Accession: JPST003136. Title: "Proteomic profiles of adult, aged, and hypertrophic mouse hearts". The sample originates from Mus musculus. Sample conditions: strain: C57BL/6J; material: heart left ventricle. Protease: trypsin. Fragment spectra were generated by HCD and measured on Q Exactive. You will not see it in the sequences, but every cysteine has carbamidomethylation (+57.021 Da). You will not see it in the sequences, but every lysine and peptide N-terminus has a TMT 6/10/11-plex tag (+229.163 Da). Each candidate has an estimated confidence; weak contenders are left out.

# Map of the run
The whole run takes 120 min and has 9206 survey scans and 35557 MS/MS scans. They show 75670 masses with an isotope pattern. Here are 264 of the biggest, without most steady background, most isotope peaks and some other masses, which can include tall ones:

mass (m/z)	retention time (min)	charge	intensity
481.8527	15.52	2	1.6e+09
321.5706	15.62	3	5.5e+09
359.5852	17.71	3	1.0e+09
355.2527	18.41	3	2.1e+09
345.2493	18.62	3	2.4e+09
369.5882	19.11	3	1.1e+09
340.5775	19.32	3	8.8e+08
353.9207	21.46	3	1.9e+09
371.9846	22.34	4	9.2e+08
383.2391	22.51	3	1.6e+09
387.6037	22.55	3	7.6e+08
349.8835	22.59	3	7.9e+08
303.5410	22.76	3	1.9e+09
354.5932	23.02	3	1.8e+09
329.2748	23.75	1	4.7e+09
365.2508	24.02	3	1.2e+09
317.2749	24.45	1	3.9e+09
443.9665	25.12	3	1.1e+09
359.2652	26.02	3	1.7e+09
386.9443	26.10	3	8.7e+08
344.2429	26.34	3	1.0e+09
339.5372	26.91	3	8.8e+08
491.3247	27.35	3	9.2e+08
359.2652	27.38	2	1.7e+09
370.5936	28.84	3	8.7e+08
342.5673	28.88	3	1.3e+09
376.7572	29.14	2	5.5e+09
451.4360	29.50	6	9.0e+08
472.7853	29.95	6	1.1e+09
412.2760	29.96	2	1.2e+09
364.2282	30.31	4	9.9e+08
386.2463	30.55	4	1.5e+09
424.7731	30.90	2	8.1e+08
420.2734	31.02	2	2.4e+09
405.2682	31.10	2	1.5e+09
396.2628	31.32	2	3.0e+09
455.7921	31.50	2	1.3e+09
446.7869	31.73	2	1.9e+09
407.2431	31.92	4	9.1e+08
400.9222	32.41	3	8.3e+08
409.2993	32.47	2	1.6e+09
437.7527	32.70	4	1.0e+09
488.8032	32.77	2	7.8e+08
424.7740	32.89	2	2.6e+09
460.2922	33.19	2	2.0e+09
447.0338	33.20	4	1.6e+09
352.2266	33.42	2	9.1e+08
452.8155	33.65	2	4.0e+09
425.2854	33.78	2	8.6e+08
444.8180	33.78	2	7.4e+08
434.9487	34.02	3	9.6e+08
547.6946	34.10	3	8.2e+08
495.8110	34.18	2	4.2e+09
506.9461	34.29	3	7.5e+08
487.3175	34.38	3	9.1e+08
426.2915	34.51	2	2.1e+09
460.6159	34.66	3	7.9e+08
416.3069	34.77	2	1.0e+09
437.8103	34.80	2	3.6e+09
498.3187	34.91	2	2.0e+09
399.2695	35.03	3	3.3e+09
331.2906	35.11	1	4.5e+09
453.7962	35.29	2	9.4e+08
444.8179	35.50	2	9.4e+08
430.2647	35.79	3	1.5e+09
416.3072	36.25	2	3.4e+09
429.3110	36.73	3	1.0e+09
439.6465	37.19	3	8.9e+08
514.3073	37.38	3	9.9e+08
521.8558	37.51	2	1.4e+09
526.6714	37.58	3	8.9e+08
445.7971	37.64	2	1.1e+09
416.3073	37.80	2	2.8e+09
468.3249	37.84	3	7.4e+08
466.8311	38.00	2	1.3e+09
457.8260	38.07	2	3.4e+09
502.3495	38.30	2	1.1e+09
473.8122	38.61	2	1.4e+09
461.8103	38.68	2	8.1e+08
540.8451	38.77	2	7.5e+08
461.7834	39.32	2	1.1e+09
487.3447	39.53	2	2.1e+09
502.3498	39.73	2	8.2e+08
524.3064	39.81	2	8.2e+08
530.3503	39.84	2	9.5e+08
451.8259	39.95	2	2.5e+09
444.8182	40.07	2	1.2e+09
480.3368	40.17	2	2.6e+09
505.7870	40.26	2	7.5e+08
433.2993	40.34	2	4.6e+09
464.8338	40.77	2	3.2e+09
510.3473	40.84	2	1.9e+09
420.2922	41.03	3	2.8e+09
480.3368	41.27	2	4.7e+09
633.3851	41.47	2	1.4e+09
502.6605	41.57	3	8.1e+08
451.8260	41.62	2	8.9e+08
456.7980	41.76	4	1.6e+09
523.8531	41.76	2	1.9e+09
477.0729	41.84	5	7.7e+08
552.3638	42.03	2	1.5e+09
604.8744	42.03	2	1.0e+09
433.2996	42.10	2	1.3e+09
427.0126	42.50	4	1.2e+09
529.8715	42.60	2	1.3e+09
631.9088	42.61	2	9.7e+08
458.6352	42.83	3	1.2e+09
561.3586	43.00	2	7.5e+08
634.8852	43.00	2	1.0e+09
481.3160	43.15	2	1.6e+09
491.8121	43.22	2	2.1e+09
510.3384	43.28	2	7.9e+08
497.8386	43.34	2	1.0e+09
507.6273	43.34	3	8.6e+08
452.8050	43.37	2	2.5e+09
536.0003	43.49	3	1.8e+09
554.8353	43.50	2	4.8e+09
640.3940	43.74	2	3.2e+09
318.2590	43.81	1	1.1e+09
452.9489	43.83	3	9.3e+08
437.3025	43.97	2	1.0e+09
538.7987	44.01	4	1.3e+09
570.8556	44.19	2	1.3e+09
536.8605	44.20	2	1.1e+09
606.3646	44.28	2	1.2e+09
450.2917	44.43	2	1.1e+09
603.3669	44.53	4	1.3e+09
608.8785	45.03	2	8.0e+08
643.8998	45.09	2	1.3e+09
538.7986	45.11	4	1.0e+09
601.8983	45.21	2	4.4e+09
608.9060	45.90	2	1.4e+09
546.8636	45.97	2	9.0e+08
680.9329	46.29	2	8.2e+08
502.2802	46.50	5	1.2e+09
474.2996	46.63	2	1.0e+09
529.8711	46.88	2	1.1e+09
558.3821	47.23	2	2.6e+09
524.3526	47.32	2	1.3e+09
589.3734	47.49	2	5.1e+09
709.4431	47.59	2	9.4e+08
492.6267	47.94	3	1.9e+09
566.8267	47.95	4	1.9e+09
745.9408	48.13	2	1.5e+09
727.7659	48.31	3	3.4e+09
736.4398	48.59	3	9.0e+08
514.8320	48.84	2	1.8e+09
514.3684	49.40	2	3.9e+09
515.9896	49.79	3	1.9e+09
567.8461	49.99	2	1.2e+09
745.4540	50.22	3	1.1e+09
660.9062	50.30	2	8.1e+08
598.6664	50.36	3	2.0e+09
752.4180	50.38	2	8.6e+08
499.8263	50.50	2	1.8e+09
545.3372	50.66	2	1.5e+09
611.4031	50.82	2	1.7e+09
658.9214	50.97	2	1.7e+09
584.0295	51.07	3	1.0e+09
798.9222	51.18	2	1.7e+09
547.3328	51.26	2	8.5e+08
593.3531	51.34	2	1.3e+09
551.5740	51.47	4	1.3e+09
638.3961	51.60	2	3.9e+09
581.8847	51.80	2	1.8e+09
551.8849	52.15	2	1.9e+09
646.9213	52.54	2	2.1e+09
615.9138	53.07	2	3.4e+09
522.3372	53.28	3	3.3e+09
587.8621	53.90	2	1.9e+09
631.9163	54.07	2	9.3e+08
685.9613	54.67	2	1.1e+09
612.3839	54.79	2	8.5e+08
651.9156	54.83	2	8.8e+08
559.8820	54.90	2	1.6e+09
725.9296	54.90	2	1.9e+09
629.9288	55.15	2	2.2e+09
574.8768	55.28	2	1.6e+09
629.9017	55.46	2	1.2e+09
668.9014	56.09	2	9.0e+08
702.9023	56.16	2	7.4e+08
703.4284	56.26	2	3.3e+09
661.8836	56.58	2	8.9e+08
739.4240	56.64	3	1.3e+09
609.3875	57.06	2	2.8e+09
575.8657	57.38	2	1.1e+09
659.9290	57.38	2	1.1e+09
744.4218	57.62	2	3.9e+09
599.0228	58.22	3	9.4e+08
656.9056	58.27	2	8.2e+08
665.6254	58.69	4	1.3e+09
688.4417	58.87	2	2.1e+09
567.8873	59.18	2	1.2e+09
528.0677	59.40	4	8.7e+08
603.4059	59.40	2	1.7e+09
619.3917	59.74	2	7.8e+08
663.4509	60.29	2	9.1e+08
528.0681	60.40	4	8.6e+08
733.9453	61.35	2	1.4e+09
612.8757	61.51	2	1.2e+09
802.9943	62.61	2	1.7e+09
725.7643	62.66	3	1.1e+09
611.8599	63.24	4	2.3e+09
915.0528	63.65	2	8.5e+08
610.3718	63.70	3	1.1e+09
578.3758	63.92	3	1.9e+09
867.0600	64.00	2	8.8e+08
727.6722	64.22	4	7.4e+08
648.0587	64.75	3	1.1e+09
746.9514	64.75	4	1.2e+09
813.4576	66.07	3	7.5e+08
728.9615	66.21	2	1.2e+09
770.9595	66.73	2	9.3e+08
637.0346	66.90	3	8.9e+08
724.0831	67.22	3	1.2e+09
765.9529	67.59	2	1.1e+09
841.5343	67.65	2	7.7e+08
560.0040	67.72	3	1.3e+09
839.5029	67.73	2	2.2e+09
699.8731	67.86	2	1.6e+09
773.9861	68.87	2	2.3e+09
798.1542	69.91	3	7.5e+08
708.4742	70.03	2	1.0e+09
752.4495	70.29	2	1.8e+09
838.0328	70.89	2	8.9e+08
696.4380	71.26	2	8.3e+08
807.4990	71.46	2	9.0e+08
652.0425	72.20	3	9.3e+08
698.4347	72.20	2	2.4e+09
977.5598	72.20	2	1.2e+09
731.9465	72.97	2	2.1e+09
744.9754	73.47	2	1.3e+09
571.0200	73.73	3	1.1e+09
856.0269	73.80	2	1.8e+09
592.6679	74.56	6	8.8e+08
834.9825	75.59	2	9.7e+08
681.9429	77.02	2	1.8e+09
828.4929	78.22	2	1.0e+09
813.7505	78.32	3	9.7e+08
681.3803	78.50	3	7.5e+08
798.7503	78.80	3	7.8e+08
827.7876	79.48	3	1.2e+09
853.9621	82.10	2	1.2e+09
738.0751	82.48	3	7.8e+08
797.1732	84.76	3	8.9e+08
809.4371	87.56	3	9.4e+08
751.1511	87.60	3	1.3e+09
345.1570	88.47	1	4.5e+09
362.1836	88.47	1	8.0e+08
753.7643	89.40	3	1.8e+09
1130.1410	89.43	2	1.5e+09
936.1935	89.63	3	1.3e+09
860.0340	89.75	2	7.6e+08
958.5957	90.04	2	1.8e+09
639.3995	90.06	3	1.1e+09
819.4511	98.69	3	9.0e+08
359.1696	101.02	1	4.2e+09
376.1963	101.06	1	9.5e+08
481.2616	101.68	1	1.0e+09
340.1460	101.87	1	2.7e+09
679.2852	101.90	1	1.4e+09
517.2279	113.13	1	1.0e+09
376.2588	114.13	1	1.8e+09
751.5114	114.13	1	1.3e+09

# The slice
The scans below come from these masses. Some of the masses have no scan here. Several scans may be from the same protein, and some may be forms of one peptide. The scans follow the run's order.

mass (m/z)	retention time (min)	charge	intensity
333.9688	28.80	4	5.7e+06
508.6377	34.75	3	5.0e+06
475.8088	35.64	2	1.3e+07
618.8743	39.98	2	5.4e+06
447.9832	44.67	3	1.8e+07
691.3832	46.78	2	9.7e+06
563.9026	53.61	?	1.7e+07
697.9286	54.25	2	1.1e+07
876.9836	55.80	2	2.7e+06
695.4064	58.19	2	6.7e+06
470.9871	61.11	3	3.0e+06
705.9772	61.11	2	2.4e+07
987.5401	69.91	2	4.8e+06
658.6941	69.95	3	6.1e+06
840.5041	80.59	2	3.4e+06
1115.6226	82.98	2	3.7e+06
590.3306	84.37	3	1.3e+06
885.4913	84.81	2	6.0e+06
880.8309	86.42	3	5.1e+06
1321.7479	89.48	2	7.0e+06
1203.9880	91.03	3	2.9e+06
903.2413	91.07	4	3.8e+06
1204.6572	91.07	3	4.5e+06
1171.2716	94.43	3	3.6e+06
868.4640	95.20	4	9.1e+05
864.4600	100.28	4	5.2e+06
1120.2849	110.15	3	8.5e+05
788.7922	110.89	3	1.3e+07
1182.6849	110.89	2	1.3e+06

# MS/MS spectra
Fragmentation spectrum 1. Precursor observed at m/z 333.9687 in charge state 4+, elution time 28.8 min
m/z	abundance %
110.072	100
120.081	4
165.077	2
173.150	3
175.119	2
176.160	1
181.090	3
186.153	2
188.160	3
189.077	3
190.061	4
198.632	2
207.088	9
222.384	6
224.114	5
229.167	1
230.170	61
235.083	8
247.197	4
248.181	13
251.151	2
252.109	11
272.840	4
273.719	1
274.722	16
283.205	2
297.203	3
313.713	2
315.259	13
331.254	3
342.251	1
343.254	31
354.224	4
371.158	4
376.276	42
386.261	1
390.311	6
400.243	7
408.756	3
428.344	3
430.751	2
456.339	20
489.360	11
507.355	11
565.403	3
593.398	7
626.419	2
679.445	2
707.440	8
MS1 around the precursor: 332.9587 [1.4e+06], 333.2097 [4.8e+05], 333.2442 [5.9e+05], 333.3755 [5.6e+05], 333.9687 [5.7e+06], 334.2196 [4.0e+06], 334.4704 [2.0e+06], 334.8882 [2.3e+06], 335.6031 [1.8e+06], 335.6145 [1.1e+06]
Proposed sequence: LLHNHLK 0.99
Protein: CLIP-associating protein 1 (Clasp1, Q80TV8)
Annotated peaks: 110.072: H immonium | 224.114: int(HN-28) | 230.170: tag ion | 251.151: int(LH) | 252.109: int(HN) | 297.203: b3^2 | 313.713: y3^2 | 315.259: a1 | 343.254: b1 | 354.224: b4^2 | 376.276: y1 | 428.344: a2 | 430.751: y5-17^2 | 456.339: b2 | 489.360: y2 | 565.403: a3 | 593.398: b3 | 626.419: y3 | 679.445: a4 | 707.440: b4

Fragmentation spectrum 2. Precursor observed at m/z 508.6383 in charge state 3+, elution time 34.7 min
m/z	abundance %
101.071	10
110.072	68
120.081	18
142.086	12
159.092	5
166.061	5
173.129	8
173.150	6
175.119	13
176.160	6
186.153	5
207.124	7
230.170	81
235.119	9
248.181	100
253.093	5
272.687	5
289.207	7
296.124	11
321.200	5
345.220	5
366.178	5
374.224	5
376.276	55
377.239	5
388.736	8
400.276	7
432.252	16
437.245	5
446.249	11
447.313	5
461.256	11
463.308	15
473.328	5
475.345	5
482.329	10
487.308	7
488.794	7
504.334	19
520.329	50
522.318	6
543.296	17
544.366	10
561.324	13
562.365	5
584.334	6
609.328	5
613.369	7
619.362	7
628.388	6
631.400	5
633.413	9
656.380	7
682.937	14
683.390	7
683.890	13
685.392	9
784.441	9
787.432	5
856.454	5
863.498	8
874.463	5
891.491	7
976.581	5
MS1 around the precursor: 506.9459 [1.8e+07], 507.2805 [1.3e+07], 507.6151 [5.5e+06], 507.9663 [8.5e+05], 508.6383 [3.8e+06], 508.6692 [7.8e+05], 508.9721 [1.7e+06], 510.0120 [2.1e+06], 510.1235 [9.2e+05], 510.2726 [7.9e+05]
Proposed sequence: RLMSSSLGSK 0.90
Protein: CLIP-associating protein 1 (Clasp1, Q80TV8)
Annotated peaks: 230.170: tag ion | 376.276: y1 | 437.245: b6-18^2 | 446.249: b6^2 | 463.308: y2 | 482.329: b2-17 | 520.329: y3 | 613.369: b3-17 | 633.413: y4 | 787.432: b5-17 | 863.498: a6 | 874.463: b6-17 | 891.491: b6

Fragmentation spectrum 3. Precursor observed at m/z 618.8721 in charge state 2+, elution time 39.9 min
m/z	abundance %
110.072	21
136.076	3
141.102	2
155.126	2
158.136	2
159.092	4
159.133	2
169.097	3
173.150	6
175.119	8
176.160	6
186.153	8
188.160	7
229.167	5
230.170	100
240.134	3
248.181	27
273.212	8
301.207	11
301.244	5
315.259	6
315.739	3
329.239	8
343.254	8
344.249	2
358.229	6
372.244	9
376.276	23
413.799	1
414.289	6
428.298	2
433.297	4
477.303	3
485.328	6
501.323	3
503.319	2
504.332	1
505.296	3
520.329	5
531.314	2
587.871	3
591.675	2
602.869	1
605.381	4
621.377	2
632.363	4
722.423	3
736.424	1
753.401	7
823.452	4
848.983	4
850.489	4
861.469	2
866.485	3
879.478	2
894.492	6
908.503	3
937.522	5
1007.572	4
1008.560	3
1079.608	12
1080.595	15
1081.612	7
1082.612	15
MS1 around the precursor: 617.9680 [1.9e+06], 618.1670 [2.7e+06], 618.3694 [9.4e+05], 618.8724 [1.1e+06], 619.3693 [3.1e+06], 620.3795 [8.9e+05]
Proposed sequence: LASMTQK 0.99
Protein: Threonine--tRNA ligase, mitochondrial (Tars2, Q3UQ84)
Annotated peaks: 230.170: tag ion | 315.259: a1 | 343.254: b1 | 376.276: y1 | 414.289: b2 | 501.323: b3 | 504.332: y2 | 605.381: y3 | 632.363: b4 | 736.424: y4 | 823.452: y5 | 861.469: b6 | 894.492: y6

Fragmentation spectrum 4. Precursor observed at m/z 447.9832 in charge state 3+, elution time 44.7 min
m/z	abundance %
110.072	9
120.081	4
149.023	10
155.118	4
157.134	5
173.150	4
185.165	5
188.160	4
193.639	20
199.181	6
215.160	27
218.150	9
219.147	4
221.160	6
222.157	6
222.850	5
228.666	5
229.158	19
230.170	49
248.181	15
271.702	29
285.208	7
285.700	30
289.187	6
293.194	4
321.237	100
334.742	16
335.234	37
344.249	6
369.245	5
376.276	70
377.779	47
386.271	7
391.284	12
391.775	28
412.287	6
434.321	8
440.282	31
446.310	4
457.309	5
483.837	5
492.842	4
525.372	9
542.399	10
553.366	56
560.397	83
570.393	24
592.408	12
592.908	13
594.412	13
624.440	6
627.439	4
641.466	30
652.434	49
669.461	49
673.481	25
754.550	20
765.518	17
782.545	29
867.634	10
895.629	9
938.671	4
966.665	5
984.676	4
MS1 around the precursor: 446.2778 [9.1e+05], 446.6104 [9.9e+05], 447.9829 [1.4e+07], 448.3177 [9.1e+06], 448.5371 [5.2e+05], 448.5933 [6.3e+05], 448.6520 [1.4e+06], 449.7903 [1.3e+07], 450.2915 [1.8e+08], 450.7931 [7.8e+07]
Proposed sequence: RALVILAK 0.99
Protein: Parkinson disease protein 7 homolog (Park7, Q99LX0)
Annotated peaks: 193.639: b1^2 | 229.158: b2^2 | 230.170: tag ion | 285.700: b3^2 | 335.234: b4^2 | 376.276: y1 | 386.271: b1 | 391.775: b5^2 | 440.282: b2-17 | 457.309: b2 | 483.837: b7^2 | 542.399: a3 | 553.366: b3-17 | 560.397: y3 | 570.393: b3 | 641.466: a4 | 652.434: b4-17 | 669.461: b4 | 673.481: y4 | 754.550: a5 | 765.518: b5-17 | 782.545: b5 | 867.634: a6 | 895.629: b6 | 938.671: a7 | 966.665: b7

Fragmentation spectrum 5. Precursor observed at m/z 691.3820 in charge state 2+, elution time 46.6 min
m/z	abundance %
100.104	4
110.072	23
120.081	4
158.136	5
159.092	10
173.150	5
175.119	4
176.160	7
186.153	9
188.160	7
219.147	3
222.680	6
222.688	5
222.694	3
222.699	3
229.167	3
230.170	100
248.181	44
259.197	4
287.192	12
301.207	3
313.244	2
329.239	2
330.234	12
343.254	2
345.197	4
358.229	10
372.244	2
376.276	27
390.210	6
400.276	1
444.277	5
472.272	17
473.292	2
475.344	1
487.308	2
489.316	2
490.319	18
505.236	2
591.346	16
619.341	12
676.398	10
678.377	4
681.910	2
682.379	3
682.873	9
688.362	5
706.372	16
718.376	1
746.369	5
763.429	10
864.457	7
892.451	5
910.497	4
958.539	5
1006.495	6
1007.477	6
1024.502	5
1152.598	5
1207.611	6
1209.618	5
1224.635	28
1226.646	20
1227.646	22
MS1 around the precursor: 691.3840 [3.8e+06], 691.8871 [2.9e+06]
Proposed sequence: GANFSWNK 0.99
Protein: NADH dehydrogenase [ubiquinone] iron-sulfur protein 4, mitochondrial (Ndufs4, Q9CXZ1)
Annotated peaks: 120.081: F immonium | 159.092: W immonium | 230.170: tag ion | 259.197: a1 | 287.192: b1 | 330.234: a2 | 358.229: b2 | 376.276: y1 | 444.277: a3 | 472.272: b3 | 473.292: y2-17 | 490.319: y2 | 591.346: a4 | 619.341: b4 | 676.398: y3 | 678.377: a5 | 682.379: parent-18^2 | 682.873: parent-17^2 | 688.362: b5-18 | 706.372: b5 | 763.429: y4 | 864.457: a6 | 892.451: b6 | 910.497: y5 | 1006.495: b7

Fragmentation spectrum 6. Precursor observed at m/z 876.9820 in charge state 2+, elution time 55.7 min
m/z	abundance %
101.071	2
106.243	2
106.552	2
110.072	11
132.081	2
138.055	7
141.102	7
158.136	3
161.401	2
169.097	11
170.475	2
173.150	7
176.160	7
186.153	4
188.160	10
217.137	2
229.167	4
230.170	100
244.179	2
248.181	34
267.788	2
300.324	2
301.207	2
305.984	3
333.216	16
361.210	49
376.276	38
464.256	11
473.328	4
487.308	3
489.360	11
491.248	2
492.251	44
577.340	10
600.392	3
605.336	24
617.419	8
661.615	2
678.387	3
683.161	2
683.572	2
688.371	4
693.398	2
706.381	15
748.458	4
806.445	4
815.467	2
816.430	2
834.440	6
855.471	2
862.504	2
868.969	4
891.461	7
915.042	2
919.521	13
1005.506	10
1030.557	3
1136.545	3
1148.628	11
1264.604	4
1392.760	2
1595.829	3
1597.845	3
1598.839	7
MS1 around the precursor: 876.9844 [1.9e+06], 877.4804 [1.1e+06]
Proposed sequence: MMITQGNMQLK 0.99
Protein: LYR motif-containing protein 2 (Lyrm2, Q8R033)
Annotated peaks: 101.071: Q immonium | 230.170: tag ion | 333.216: a1 | 361.210: b1 | 376.276: y1 | 464.256: a2 | 489.360: y2 | 492.251: b2 | 577.340: a3 | 600.392: y3-17 | 605.336: b3 | 617.419: y3 | 678.387: a4 | 688.371: b4-18 | 706.381: b4 | 748.458: y4 | 806.445: a5 | 816.430: b5-18 | 834.440: b5 | 862.504: y5 | 891.461: b6 | 919.521: y6 | 1005.506: b7 | 1030.557: y7-17 | 1136.545: b8 | 1148.628: y8 | 1264.604: b9 | 1392.760: y10

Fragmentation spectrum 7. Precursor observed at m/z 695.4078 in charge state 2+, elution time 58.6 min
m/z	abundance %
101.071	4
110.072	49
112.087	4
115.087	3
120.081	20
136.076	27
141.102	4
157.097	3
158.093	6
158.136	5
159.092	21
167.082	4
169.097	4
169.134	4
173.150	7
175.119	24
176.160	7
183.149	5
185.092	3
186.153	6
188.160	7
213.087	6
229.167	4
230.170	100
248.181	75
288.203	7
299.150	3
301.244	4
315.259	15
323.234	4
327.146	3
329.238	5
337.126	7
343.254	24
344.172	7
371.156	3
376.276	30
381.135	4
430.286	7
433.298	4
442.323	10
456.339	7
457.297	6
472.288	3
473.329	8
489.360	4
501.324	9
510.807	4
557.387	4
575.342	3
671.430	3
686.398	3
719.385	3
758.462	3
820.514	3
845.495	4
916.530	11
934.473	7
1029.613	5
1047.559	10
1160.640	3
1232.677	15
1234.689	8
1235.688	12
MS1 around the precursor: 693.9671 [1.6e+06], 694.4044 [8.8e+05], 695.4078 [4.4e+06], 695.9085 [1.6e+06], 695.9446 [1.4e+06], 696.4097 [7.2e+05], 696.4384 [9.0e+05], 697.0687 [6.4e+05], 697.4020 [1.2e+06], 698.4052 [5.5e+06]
Proposed sequence: LLTNSSALWR 0.99
Protein: Threonine--tRNA ligase, mitochondrial (Tars2, Q3UQ84)
Annotated peaks: 112.087: R-17 immonium | 158.093: y1-17 | 159.092: W immonium | 175.119: y1 | 230.170: tag ion | 315.259: a1 | 343.254: b1 | 344.172: y2-17 | 456.339: b2 | 557.387: b3 | 671.430: b4 | 686.398: parent-18^2 | 719.385: y6 | 758.462: b5 | 845.495: b6 | 916.530: b7 | 934.473: y8 | 1029.613: b8 | 1047.559: y9

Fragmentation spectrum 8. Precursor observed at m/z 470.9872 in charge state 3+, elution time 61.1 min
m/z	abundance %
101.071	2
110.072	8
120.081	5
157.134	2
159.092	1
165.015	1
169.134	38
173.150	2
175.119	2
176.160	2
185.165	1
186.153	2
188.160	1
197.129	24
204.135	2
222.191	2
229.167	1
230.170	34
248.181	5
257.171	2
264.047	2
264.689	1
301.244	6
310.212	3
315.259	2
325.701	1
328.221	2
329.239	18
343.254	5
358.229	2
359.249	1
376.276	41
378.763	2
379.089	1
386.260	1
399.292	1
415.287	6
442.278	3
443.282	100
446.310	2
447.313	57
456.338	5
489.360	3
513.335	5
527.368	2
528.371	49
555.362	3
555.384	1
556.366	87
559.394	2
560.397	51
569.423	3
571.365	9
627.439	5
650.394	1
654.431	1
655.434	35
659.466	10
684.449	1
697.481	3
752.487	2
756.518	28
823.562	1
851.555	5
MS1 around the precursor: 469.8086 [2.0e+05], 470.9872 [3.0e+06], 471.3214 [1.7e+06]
Proposed sequence: VNIVPVIAK 0.99
Protein: Septin-9 (Septin9, Q80UG5) (or a close relative)
Annotated peaks: 169.134: int(VP-28) | 197.129: int(VP) | 230.170: tag ion | 301.244: a1 | 310.212: int(IVP) | 329.239: b1 | 359.249: y1-17 | 376.276: y1 | 378.763: y5^2 | 415.287: a2 | 443.282: b2 | 447.313: y2 | 528.371: a3 | 556.366: b3 | 560.397: y3 | 627.439: a4 | 655.434: b4 | 659.466: y4 | 752.487: b5 | 756.518: y5 | 823.562: a6 | 851.555: b6

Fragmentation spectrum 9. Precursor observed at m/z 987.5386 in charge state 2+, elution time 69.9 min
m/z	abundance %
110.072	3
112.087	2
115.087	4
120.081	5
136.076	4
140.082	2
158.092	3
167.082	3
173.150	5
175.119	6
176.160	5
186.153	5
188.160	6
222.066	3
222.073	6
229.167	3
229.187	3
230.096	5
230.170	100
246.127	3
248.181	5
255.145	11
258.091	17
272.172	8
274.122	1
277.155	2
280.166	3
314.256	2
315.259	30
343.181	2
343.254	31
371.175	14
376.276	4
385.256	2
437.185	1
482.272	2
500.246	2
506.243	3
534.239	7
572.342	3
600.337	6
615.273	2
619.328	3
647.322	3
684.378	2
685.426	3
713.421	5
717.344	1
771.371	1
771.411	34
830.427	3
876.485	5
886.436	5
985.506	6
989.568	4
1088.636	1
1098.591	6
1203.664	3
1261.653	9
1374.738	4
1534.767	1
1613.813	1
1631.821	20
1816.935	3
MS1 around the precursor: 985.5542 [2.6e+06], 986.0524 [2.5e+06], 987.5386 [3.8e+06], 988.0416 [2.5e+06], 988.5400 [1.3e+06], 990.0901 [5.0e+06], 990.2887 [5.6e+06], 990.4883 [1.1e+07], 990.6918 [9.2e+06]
Proposed sequence: LPCIYLVDSGGANLPR 0.99
Protein: Methylcrotonoyl-CoA carboxylase beta chain, mitochondrial (Mccc2, Q3ULD5)
Annotated peaks: 112.087: R-17 immonium | 136.076: Y immonium | 158.092: y1-17 | 175.119: y1 | 230.096: int(PC-28) | 230.170: tag ion | 246.127: int(CI-28) | 255.145: y2-17 | 258.091: int(PC) | 272.172: y2 | 274.122: int(CI) | 277.155: int(IY) | 315.259: a1 | 343.254: b1 | 371.175: int(PCI) | 385.256: y3 | 437.185: int(CIY) | 482.272: y4-17 | 534.239: int(PCIY) | 572.342: a3 | 600.337: b3 | 647.322: int(PCIYL) | 684.378: y7 | 685.426: a4 | 713.421: b4 | 771.411: y8 | 876.485: b5 | 886.436: y9 | 985.506: y10 | 989.568: b6 | 1088.636: b7 | 1098.591: y11 | 1203.664: b8 | 1261.653: y12 | 1374.738: y13 | 1534.767: y14 | 1613.813: y15-18 | 1631.821: y15

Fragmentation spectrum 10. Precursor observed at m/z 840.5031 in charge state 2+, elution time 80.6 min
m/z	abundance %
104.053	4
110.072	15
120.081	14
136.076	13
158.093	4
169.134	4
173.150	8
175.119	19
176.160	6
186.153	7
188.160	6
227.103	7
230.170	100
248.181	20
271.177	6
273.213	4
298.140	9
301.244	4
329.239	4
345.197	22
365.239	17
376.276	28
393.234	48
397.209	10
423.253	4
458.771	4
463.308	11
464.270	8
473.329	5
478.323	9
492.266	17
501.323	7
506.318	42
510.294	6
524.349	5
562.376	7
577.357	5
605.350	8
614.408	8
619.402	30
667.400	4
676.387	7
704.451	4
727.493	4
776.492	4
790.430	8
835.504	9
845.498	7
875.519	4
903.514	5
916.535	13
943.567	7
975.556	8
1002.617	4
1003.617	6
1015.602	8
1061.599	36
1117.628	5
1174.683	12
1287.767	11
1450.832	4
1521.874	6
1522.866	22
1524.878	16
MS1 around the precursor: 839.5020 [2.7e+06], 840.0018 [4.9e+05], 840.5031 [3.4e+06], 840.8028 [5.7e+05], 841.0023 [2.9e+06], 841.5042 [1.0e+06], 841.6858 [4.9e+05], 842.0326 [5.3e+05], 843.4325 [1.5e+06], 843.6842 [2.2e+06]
Proposed sequence: YLLPEAVITYIR 0.99
Protein: Nicotinamide/nicotinic acid mononucleotide adenylyltransferase 3 (Nmnat3, Q99JR6)
Annotated peaks: 136.076: Y immonium | 158.093: y1-17 | 175.119: y1 | 230.170: tag ion | 271.177: y2-17 | 298.140: int(PEA) | 365.239: a1 | 393.234: b1 | 397.209: int(PEAV) | 478.323: a2 | 506.318: b2 | 510.294: int(PEAVI) | 619.402: b3 | 835.504: y7 | 845.498: b5 | 916.535: b6 | 1015.602: b7 | 1061.599: y9 | 1174.683: y10 | 1287.767: y11
Likely also present: DFLAGGIAAAVSK, charge 2, m/z 839.50; its peaks: 376.276: y1 | 463.308: y2 | 492.266: b2 | 562.376: y3 | 605.350: b3 | 676.387: b4 | 704.451: y5 | 790.430: b6 | 903.514: b7 | 1002.617: y9

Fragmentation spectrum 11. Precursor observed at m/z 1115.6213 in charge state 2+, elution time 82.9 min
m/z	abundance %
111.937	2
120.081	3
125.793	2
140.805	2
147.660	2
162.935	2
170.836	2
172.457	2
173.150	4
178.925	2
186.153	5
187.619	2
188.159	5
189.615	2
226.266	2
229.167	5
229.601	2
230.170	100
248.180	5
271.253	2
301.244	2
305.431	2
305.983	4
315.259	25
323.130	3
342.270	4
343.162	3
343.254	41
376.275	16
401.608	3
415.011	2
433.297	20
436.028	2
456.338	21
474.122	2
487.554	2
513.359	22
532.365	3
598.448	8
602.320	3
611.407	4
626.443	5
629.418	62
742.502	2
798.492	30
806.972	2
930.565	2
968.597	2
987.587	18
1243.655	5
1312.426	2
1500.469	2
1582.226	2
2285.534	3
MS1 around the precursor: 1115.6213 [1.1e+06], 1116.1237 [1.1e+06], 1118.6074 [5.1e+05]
Proposed sequence: ILGLGDLGCN(deam)GMGIPVGK 0.90
Protein: NADP-dependent malic enzyme (Me1, P06801)
Annotated peaks: 230.170: tag ion | 315.259: a1 | 343.162: int(GLGD) | 343.254: b1 | 376.275: y1 | 433.297: y2 | 456.338: b2 | 513.359: b3 | 532.365: y3 | 598.448: a4 | 611.407: y4-18 | 626.443: b4 | 629.418: y4 | 742.502: y5 | 798.492: b6 | 930.565: y7 | 968.597: b8 | 987.587: y8 | 1243.655: b10

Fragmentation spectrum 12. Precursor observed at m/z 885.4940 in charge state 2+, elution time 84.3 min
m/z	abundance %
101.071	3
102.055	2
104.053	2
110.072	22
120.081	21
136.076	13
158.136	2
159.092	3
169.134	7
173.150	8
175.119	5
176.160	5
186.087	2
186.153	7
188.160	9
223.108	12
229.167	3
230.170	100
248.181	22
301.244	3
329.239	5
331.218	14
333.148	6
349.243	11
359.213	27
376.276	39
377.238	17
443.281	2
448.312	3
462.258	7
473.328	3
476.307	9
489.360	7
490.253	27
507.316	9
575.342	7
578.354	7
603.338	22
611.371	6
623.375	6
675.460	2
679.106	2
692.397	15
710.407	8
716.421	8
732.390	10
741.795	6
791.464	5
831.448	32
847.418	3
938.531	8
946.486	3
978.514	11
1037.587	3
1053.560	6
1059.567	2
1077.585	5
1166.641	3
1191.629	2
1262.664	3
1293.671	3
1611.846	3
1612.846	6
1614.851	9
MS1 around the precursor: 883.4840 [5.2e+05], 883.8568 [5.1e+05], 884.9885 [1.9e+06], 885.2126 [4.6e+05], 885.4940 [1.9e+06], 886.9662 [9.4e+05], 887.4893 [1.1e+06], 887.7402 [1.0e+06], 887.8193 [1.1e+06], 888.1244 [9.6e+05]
Proposed sequence: EMLLDFVNAMK via the M+1 peak 0.99
Protein: Leiomodin-3 (Lmod3, E9QA62)
Annotated peaks: 102.055: E immonium | 104.053: M immonium | 120.081: F immonium | 186.087: int(NA) | 230.170: tag ion | 331.218: a1 | 359.213: b1 | 376.276: y1 | 462.258: a2 | 490.253: b2 | 507.316: y2 | 575.342: a3 | 578.354: y3 | 603.338: b3 | 692.397: y4 | 716.421: b4 | 791.464: y5 | 831.448: b5 | 938.531: y6 | 978.514: b6 | 1053.560: y7 | 1059.567: b7-18 | 1077.585: b7 | 1166.641: y8 | 1191.629: b8 | 1262.664: b9

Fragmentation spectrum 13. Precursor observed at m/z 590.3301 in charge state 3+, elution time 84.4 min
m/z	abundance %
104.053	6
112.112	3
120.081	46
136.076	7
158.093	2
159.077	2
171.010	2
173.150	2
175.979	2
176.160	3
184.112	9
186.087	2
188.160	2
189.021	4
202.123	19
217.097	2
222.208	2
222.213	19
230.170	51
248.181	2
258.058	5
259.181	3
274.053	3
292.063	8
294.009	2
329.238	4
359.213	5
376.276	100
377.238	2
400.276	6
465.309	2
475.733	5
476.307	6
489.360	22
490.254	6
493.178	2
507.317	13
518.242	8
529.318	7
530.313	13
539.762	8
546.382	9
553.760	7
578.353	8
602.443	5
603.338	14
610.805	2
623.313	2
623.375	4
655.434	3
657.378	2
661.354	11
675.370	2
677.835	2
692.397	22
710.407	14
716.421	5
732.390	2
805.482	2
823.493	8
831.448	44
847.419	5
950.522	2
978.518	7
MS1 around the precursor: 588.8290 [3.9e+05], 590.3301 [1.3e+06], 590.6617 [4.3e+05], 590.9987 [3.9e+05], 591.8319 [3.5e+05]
Proposed sequence: EMLLDFVNAMK 0.99
Protein: Leiomodin-3 (Lmod3, E9QA62)
Annotated peaks: 104.053: M immonium | 120.081: F immonium | 158.093: int(NA-28) | 186.087: int(NA) | 230.170: tag ion | 359.213: b1 | 376.276: y1 | 490.254: b2 | 507.317: y2 | 578.353: y3 | 603.338: b3 | 675.370: y4-17 | 692.397: y4 | 716.421: b4 | 831.448: b5 | 950.522: a6 | 978.518: b6

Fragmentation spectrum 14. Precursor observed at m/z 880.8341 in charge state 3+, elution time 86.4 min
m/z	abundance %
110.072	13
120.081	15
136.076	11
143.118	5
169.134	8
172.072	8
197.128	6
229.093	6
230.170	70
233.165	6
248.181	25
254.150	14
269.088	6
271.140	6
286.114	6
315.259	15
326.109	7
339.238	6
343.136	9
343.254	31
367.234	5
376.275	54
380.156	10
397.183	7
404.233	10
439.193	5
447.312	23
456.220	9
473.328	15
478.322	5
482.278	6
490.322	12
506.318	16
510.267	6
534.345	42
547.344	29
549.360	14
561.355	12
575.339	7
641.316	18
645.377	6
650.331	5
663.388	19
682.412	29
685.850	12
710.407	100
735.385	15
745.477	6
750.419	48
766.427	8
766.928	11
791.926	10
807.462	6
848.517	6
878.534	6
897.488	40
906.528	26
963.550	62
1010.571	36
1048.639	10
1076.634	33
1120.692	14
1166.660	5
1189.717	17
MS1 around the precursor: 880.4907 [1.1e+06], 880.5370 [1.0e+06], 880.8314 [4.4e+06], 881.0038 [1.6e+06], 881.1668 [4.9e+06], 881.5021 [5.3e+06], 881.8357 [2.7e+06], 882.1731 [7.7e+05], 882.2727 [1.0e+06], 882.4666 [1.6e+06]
Proposed sequence: IFGYPVGIIGNNGVLFSESAK 0.99
Protein: Methylcrotonoyl-CoA carboxylase beta chain, mitochondrial (Mccc2, Q3ULD5)
Annotated peaks: 120.081: F immonium | 136.076: Y immonium | 169.134: int(PV-28) | 172.072: int(GN) | 197.128: int(PV) | 229.093: int(NN) | 230.170: tag ion | 254.150: int(PVG) | 271.140: int(NGV) | 286.114: int(GNN) | 315.259: a1 | 343.136: int(GNNG) | 343.254: b1 | 367.234: int(PVGI) | 376.275: y1 | 447.312: y2 | 490.322: b2 | 534.345: y3 | 547.344: b3 | 645.377: y4-18 | 663.388: y4 | 682.412: a4 | 710.407: b4 | 750.419: y5 | 807.462: b5 | 878.534: a6 | 897.488: y6 | 906.528: b6 | 963.550: b7 | 1010.571: y7 | 1048.639: a8 | 1076.634: b8 | 1166.660: y9 | 1189.717: b9

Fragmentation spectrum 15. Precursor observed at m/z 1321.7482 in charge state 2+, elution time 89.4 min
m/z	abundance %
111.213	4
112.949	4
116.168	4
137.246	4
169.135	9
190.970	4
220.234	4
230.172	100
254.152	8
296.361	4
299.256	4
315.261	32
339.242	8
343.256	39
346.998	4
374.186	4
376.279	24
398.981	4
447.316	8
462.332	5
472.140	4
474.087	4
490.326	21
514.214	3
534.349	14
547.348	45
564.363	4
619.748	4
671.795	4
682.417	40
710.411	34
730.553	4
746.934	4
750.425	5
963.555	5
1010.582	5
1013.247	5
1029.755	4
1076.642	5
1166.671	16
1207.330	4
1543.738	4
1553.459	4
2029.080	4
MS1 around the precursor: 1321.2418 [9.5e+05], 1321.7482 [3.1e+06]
Proposed sequence: IFGYPVGIIGNNGVLFSESAK via the M+2 peak 0.75; or IFGYPVGIIGNN(deam)GVLFSESAK via the M+1 peak 0.20
Protein: Methylcrotonoyl-CoA carboxylase beta chain, mitochondrial (Mccc2, Q3ULD5)
Annotated peaks for the leading candidate: 230.172: tag ion | 254.152: int(PVG) | 315.261: a1 | 343.256: b1 | 376.279: y1 | 447.316: y2 | 462.332: a2 | 490.326: b2 | 534.349: y3 | 547.348: b3 | 682.417: a4 | 710.411: b4 | 750.425: y5 | 963.555: b7 | 1010.582: y7 | 1076.642: b8 | 1166.671: y9

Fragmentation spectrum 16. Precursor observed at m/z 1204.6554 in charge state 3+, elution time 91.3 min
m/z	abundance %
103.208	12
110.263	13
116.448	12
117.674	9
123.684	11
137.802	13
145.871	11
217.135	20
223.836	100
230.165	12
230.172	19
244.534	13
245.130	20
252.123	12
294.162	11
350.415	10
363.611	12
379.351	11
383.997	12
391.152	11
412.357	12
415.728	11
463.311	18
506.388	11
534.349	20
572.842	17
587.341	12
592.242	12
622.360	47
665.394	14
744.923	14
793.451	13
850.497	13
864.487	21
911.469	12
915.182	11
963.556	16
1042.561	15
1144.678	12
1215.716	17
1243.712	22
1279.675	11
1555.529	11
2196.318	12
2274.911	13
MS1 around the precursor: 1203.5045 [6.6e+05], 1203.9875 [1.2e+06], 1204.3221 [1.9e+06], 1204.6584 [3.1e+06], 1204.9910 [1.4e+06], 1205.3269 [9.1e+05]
Proposed sequence: RVSMELGGLAPFIVFDSANVDQAVAGAMASK via the M+2 peak 0.85
Protein: Succinate-semialdehyde dehydrogenase, mitochondrial (Aldh5a1, Q8BWF0)
Annotated peaks: 230.172: tag ion | 463.311: y2 | 534.349: y3 | 622.360: b10^2 | 665.394: y4 | 793.451: y6 | 850.497: b14^2 | 864.487: y7 | 963.556: y8 | 1042.561: b8-17 | 1215.716: a10 | 1243.712: b10 | 1279.675: b22-18^2

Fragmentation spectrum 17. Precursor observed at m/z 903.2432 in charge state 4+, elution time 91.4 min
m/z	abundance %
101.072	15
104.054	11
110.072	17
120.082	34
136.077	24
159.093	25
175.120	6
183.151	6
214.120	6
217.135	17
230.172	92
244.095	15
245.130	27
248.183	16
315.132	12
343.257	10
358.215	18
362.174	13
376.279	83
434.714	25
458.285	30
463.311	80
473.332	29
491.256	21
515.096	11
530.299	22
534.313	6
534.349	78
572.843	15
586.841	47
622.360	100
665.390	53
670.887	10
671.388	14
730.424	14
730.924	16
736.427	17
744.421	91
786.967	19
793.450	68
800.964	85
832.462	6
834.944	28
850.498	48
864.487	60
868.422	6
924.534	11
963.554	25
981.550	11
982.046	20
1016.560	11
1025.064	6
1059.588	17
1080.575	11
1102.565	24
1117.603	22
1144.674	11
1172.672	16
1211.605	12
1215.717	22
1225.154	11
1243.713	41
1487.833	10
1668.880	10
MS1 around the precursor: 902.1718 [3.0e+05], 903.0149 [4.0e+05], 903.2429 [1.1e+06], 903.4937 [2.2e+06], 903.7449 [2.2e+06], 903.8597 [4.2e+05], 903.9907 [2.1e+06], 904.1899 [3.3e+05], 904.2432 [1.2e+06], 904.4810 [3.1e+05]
Proposed sequence: RVSMELGGLAPFIVFDSANVDQAVAGAMASK 0.90
Protein: Succinate-semialdehyde dehydrogenase, mitochondrial (Aldh5a1, Q8BWF0)
Annotated peaks: 101.072: Q immonium | 104.054: M immonium | 120.082: F immonium | 214.120: int(NV) | 217.135: int(PF-28) | 230.172: tag ion | 244.095: int(DQ) | 245.130: int(PF) | 315.132: int(DQA) | 358.215: int(PFI) | 362.174: int(VFD) | 376.279: y1 | 463.311: y2 | 530.299: b8^2 | 534.349: y3 | 586.841: b9^2 | 622.360: b10^2 | 665.390: y4 | 670.887: b11^2 | 671.388: b11^2 M+1 | 736.427: y5 | 744.421: b12^2 | 793.450: y6 | 800.964: b13^2 | 832.462: b5 | 850.498: b14^2 | 864.487: y7 | 963.554: y8 | 981.550: b16^2 | 982.046: b16^2 M+1 | 1016.560: b17-17^2 | 1025.064: b17^2 | 1059.588: b8 | 1117.603: b19^2 | 1144.674: a9 | 1172.672: b9 | 1215.717: a10 | 1243.713: b10 | 1487.833: b12

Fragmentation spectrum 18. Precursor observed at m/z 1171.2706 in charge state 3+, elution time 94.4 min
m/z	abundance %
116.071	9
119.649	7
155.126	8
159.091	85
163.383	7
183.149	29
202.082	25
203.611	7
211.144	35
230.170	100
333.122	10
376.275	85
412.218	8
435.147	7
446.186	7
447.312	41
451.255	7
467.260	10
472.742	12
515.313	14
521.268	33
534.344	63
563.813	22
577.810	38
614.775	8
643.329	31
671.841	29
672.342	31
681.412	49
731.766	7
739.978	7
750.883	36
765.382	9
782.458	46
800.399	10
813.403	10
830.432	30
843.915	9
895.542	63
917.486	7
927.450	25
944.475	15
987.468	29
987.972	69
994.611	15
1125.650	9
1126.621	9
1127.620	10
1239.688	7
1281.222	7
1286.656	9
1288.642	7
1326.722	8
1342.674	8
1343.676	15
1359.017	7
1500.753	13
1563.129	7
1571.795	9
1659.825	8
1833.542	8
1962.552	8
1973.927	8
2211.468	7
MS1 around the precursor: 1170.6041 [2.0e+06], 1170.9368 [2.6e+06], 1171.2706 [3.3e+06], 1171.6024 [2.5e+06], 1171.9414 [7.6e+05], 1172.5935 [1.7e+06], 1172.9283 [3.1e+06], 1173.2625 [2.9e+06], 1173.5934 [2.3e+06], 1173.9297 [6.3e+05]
Proposed sequence: ERWENPLMGWASTADPLSNMVLTFSAK via the M+2 peak 0.99
Protein: NADH dehydrogenase [ubiquinone] iron-sulfur protein 4, mitochondrial (Ndufs4, Q9CXZ1)
Annotated peaks: 159.091: W immonium | 183.149: int(PL-28) | 202.082: int(SN) | 211.144: int(PL) | 230.170: tag ion | 333.122: int(SNM) | 376.275: y1 | 412.218: int(PLSN) | 446.186: int(MGWA) | 447.312: y2 | 472.742: b5^2 | 515.313: b2 | 521.268: b6^2 | 534.344: y3 | 577.810: b7^2 | 643.329: b8^2 | 671.841: b9^2 | 672.342: b9^2 M+1 | 681.412: y4 | 782.458: y5 | 800.399: b11^2 | 813.403: b4-17 | 830.432: b4 | 843.915: b12^2 | 895.542: y6 | 927.450: b5-17 | 944.475: b5 | 987.468: b15^2 | 987.972: b15^2 M+1 | 994.611: y7 | 1125.650: y8 | 1239.688: y9 | 1326.722: y10 | 1342.674: b9 | 1343.676: b9 M+1 | 1973.927: b15

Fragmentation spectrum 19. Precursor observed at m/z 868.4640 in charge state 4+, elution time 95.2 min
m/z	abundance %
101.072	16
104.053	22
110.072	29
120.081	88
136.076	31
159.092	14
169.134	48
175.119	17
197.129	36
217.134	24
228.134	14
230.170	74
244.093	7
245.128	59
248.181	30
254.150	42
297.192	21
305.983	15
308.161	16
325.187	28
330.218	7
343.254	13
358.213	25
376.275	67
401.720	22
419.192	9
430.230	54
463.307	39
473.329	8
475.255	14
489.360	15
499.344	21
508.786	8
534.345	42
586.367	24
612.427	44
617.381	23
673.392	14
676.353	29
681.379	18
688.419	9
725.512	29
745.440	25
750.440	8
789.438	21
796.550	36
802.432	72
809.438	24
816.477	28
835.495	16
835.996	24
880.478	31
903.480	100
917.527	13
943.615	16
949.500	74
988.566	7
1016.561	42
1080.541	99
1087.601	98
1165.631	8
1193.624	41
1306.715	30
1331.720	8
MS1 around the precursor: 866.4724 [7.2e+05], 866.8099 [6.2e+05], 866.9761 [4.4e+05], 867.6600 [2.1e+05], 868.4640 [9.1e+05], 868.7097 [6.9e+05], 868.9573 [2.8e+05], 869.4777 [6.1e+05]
Proposed sequence: VSMELGGLAPFIVFDSANVDQAVAGAM(ox)ASK via the M+1 peak 0.85
Protein: Succinate-semialdehyde dehydrogenase, mitochondrial (Aldh5a1, Q8BWF0)
Annotated peaks: 101.072: Q immonium | 104.053: M immonium | 120.081: F immonium | 228.134: int(LGG) | 230.170: tag ion | 358.213: int(PFI) | 376.275: y1 | 463.307: y2 | 475.255: int(IVFD) | 534.345: y3 | 617.381: y4-64 | 676.353: b4 | 681.379: y4 | 688.419: y5-64 | 745.440: y6-64 | 789.438: b5 | 809.438: y6 | 816.477: y7-64 | 880.478: y7 | 903.480: b7 | 988.566: a8 | 1016.561: b8 | 1087.601: b9 | 1331.720: b11

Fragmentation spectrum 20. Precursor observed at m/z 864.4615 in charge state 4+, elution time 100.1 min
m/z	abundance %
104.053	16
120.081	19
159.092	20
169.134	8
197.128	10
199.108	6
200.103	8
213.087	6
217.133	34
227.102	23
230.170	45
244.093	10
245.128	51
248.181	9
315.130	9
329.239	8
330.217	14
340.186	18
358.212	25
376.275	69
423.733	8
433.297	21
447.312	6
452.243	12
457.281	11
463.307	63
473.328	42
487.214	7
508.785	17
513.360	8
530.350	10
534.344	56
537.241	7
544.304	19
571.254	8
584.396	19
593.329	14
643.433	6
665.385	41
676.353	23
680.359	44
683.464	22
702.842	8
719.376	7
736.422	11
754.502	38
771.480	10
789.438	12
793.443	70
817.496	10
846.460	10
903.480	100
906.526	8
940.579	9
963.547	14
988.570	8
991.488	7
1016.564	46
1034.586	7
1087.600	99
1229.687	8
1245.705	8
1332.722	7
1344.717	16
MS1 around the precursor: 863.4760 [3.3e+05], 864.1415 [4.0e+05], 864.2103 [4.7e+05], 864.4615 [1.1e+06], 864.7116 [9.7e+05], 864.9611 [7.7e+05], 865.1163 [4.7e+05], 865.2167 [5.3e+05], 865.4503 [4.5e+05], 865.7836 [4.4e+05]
Proposed sequence: VSMELGGLAPFIVFDSANVDQAVAGAMASK via the M+1 peak 0.95
Protein: Succinate-semialdehyde dehydrogenase, mitochondrial (Aldh5a1, Q8BWF0)
Annotated peaks: 104.053: M immonium | 120.081: F immonium | 200.103: int(QA) | 217.133: int(PF-28) | 230.170: tag ion | 244.093: int(DQ) | 245.128: int(PF) | 315.130: int(DQA) | 329.239: b1 | 358.212: int(PFI) | 376.275: y1 | 457.281: int(PFIV) | 463.307: y2 | 534.344: y3 | 665.385: y4 | 676.353: b4 | 680.359: y12-17^2 | 719.376: int(PFIVFD) | 736.422: y5 | 789.438: b5 | 793.443: y6 | 846.460: b6 | 903.480: b7 | 963.547: y8 | 988.570: a8 | 1016.564: b8 | 1034.586: y9 | 1087.600: b9

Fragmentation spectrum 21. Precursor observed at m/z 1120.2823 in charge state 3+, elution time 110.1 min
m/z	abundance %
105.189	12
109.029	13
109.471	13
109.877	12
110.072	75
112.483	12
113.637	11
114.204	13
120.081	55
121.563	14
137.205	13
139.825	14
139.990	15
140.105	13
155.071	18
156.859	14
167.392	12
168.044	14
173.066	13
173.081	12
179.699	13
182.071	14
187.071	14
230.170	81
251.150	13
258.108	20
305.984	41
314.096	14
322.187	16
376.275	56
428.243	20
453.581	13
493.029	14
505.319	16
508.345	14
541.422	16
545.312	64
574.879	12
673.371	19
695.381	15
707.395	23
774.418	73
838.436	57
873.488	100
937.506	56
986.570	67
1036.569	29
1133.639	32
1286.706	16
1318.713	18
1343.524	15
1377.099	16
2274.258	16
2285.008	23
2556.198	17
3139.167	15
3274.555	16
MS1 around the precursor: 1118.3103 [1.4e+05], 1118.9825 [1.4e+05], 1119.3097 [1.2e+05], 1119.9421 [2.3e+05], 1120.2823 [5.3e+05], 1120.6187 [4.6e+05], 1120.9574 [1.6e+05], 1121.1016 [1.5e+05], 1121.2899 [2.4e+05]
Proposed sequence: LSDQTVLFQGAGEAALGIAHLVVMAMEK via the M+1 peak 0.99
Protein: NADP-dependent malic enzyme (Me1, P06801)
Annotated peaks: 110.072: H immonium | 120.081: F immonium | 187.071: int(GE) | 230.170: tag ion | 251.150: int(HL) | 258.108: int(AGE) | 322.187: int(IAH) | 376.275: y1 | 505.319: y2 | 545.312: b3 | 673.371: b4 | 707.395: y4 | 774.418: b5 | 838.436: y5 | 873.488: b6 | 937.506: y6 | 986.570: b7 | 1036.569: y7 | 1133.639: b8 | 1286.706: y9 | 1318.713: b10

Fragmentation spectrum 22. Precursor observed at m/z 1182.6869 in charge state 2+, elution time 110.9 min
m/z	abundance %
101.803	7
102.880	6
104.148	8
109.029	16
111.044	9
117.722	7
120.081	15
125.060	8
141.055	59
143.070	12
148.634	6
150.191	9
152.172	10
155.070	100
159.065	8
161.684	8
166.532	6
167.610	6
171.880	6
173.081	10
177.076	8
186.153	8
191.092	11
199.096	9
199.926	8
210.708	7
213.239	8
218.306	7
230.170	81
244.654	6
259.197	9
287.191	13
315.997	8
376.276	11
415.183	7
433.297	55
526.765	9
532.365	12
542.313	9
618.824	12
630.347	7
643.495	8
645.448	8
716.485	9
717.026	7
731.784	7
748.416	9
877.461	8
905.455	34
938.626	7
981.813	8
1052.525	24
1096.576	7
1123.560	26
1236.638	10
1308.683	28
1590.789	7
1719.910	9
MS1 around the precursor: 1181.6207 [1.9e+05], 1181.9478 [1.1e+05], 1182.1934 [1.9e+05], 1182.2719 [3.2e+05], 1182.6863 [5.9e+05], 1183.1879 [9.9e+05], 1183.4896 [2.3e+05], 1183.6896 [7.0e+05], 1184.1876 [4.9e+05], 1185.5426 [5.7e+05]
Proposed sequence: GPGTSFEFALAIVEALVGK 0.99
Protein: Parkinson disease protein 7 homolog (Park7, Q99LX0)
Annotated peaks: 120.081: F immonium | 230.170: tag ion | 259.197: a1 | 287.191: b1 | 376.276: y1 | 433.297: y2 | 532.365: y3 | 542.313: b4 | 645.448: y4 | 716.485: y5 | 877.461: a7 | 905.455: b7 | 1052.525: b8 | 1123.560: b9 | 1236.638: b10 | 1719.910: b15

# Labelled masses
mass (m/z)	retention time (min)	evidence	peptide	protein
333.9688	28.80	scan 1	LLHNHLK	Clasp1
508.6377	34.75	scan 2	RLMSSSLGSK	Clasp1
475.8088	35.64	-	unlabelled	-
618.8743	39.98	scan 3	LASMTQK	Tars2
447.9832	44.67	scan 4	RALVILAK	Park7
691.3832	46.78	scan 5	GANFSWNK	Ndufs4
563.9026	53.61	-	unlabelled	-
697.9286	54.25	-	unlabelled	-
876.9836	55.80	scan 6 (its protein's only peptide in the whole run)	MMITQGNMQLK	Lyrm2 (rests on one peptide)
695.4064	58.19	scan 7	LLTNSSALWR	Tars2
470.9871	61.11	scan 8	VNIVPVIAK	Septin9 (or a close relative)
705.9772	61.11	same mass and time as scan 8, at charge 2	VNIVPVIAK	Septin9 (or a close relative)
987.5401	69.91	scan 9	LPCIYLVDSGGANLPR	Mccc2
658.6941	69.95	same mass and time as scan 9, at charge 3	LPCIYLVDSGGANLPR	Mccc2
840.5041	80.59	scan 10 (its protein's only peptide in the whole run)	YLLPEAVITYIR	Nmnat3 (rests on one peptide)
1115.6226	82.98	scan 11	ILGLGDLGCN(deam)GMGIPVGK	Me1
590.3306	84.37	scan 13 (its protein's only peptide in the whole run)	EMLLDFVNAMK	Lmod3 (rests on one peptide)
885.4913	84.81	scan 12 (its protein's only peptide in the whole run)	EMLLDFVNAMK via the M+1 peak	Lmod3 (rests on one peptide)
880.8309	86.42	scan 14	IFGYPVGIIGNNGVLFSESAK	Mccc2
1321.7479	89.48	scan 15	IFGYPVGIIGNNGVLFSESAK via the M+2 peak (uncertain)	Mccc2
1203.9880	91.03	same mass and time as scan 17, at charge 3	RVSMELGGLAPFIVFDSANVDQAVAGAMASK	Aldh5a1
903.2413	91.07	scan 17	RVSMELGGLAPFIVFDSANVDQAVAGAMASK	Aldh5a1
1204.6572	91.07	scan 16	RVSMELGGLAPFIVFDSANVDQAVAGAMASK via the M+2 peak	Aldh5a1
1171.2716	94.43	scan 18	ERWENPLMGWASTADPLSNMVLTFSAK via the M+2 peak	Ndufs4
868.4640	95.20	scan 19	VSMELGGLAPFIVFDSANVDQAVAGAM(ox)ASK via the M+1 peak	Aldh5a1
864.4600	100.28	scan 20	VSMELGGLAPFIVFDSANVDQAVAGAMASK via the M+1 peak	Aldh5a1
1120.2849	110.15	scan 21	LSDQTVLFQGAGEAALGIAHLVVMAMEK via the M+1 peak	Me1
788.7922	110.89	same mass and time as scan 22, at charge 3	GPGTSFEFALAIVEALVGK	Park7
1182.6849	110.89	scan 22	GPGTSFEFALAIVEALVGK	Park7

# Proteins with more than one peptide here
- Scans 1 and 2: 2 peptides of CLIP-associating protein 1 (Clasp1, Q80TV8). These scans cover residues 277-286 and 1073-1079 of its 1535 residues.
- Scans 3 and 7: 2 peptides of Threonine--tRNA ligase, mitochondrial (Tars2, Q3UQ84). These scans cover residues 55-61 and 261-270 of its 723 residues.
- Scans 4 and 22: 2 peptides of Parkinson disease protein 7 homolog (Park7, Q99LX0). These scans cover residues 5-12 and 157-175 of its 189 residues.
- Scans 5 and 18: 2 peptides of NADH dehydrogenase [ubiquinone] iron-sulfur protein 4, mitochondrial (Ndufs4, Q9CXZ1). These scans cover residues 105-131 and 161-168 of its 175 residues.
- Scans 9, 14 and 15: 2 peptides of Methylcrotonoyl-CoA carboxylase beta chain, mitochondrial (Mccc2, Q3ULD5). These scans cover residues 165-180 and 362-382 of its 563 residues.
- Scans 11 and 21: 2 peptides of NADP-dependent malic enzyme (Me1, P06801). These scans cover residues 156-173 and 292-319 of its 572 residues.
- Scans 16, 17, 19 and 20: 2 peptides of Succinate-semialdehyde dehydrogenase, mitochondrial (Aldh5a1, Q8BWF0). These scans cover residues 290-320 of its 523 residues.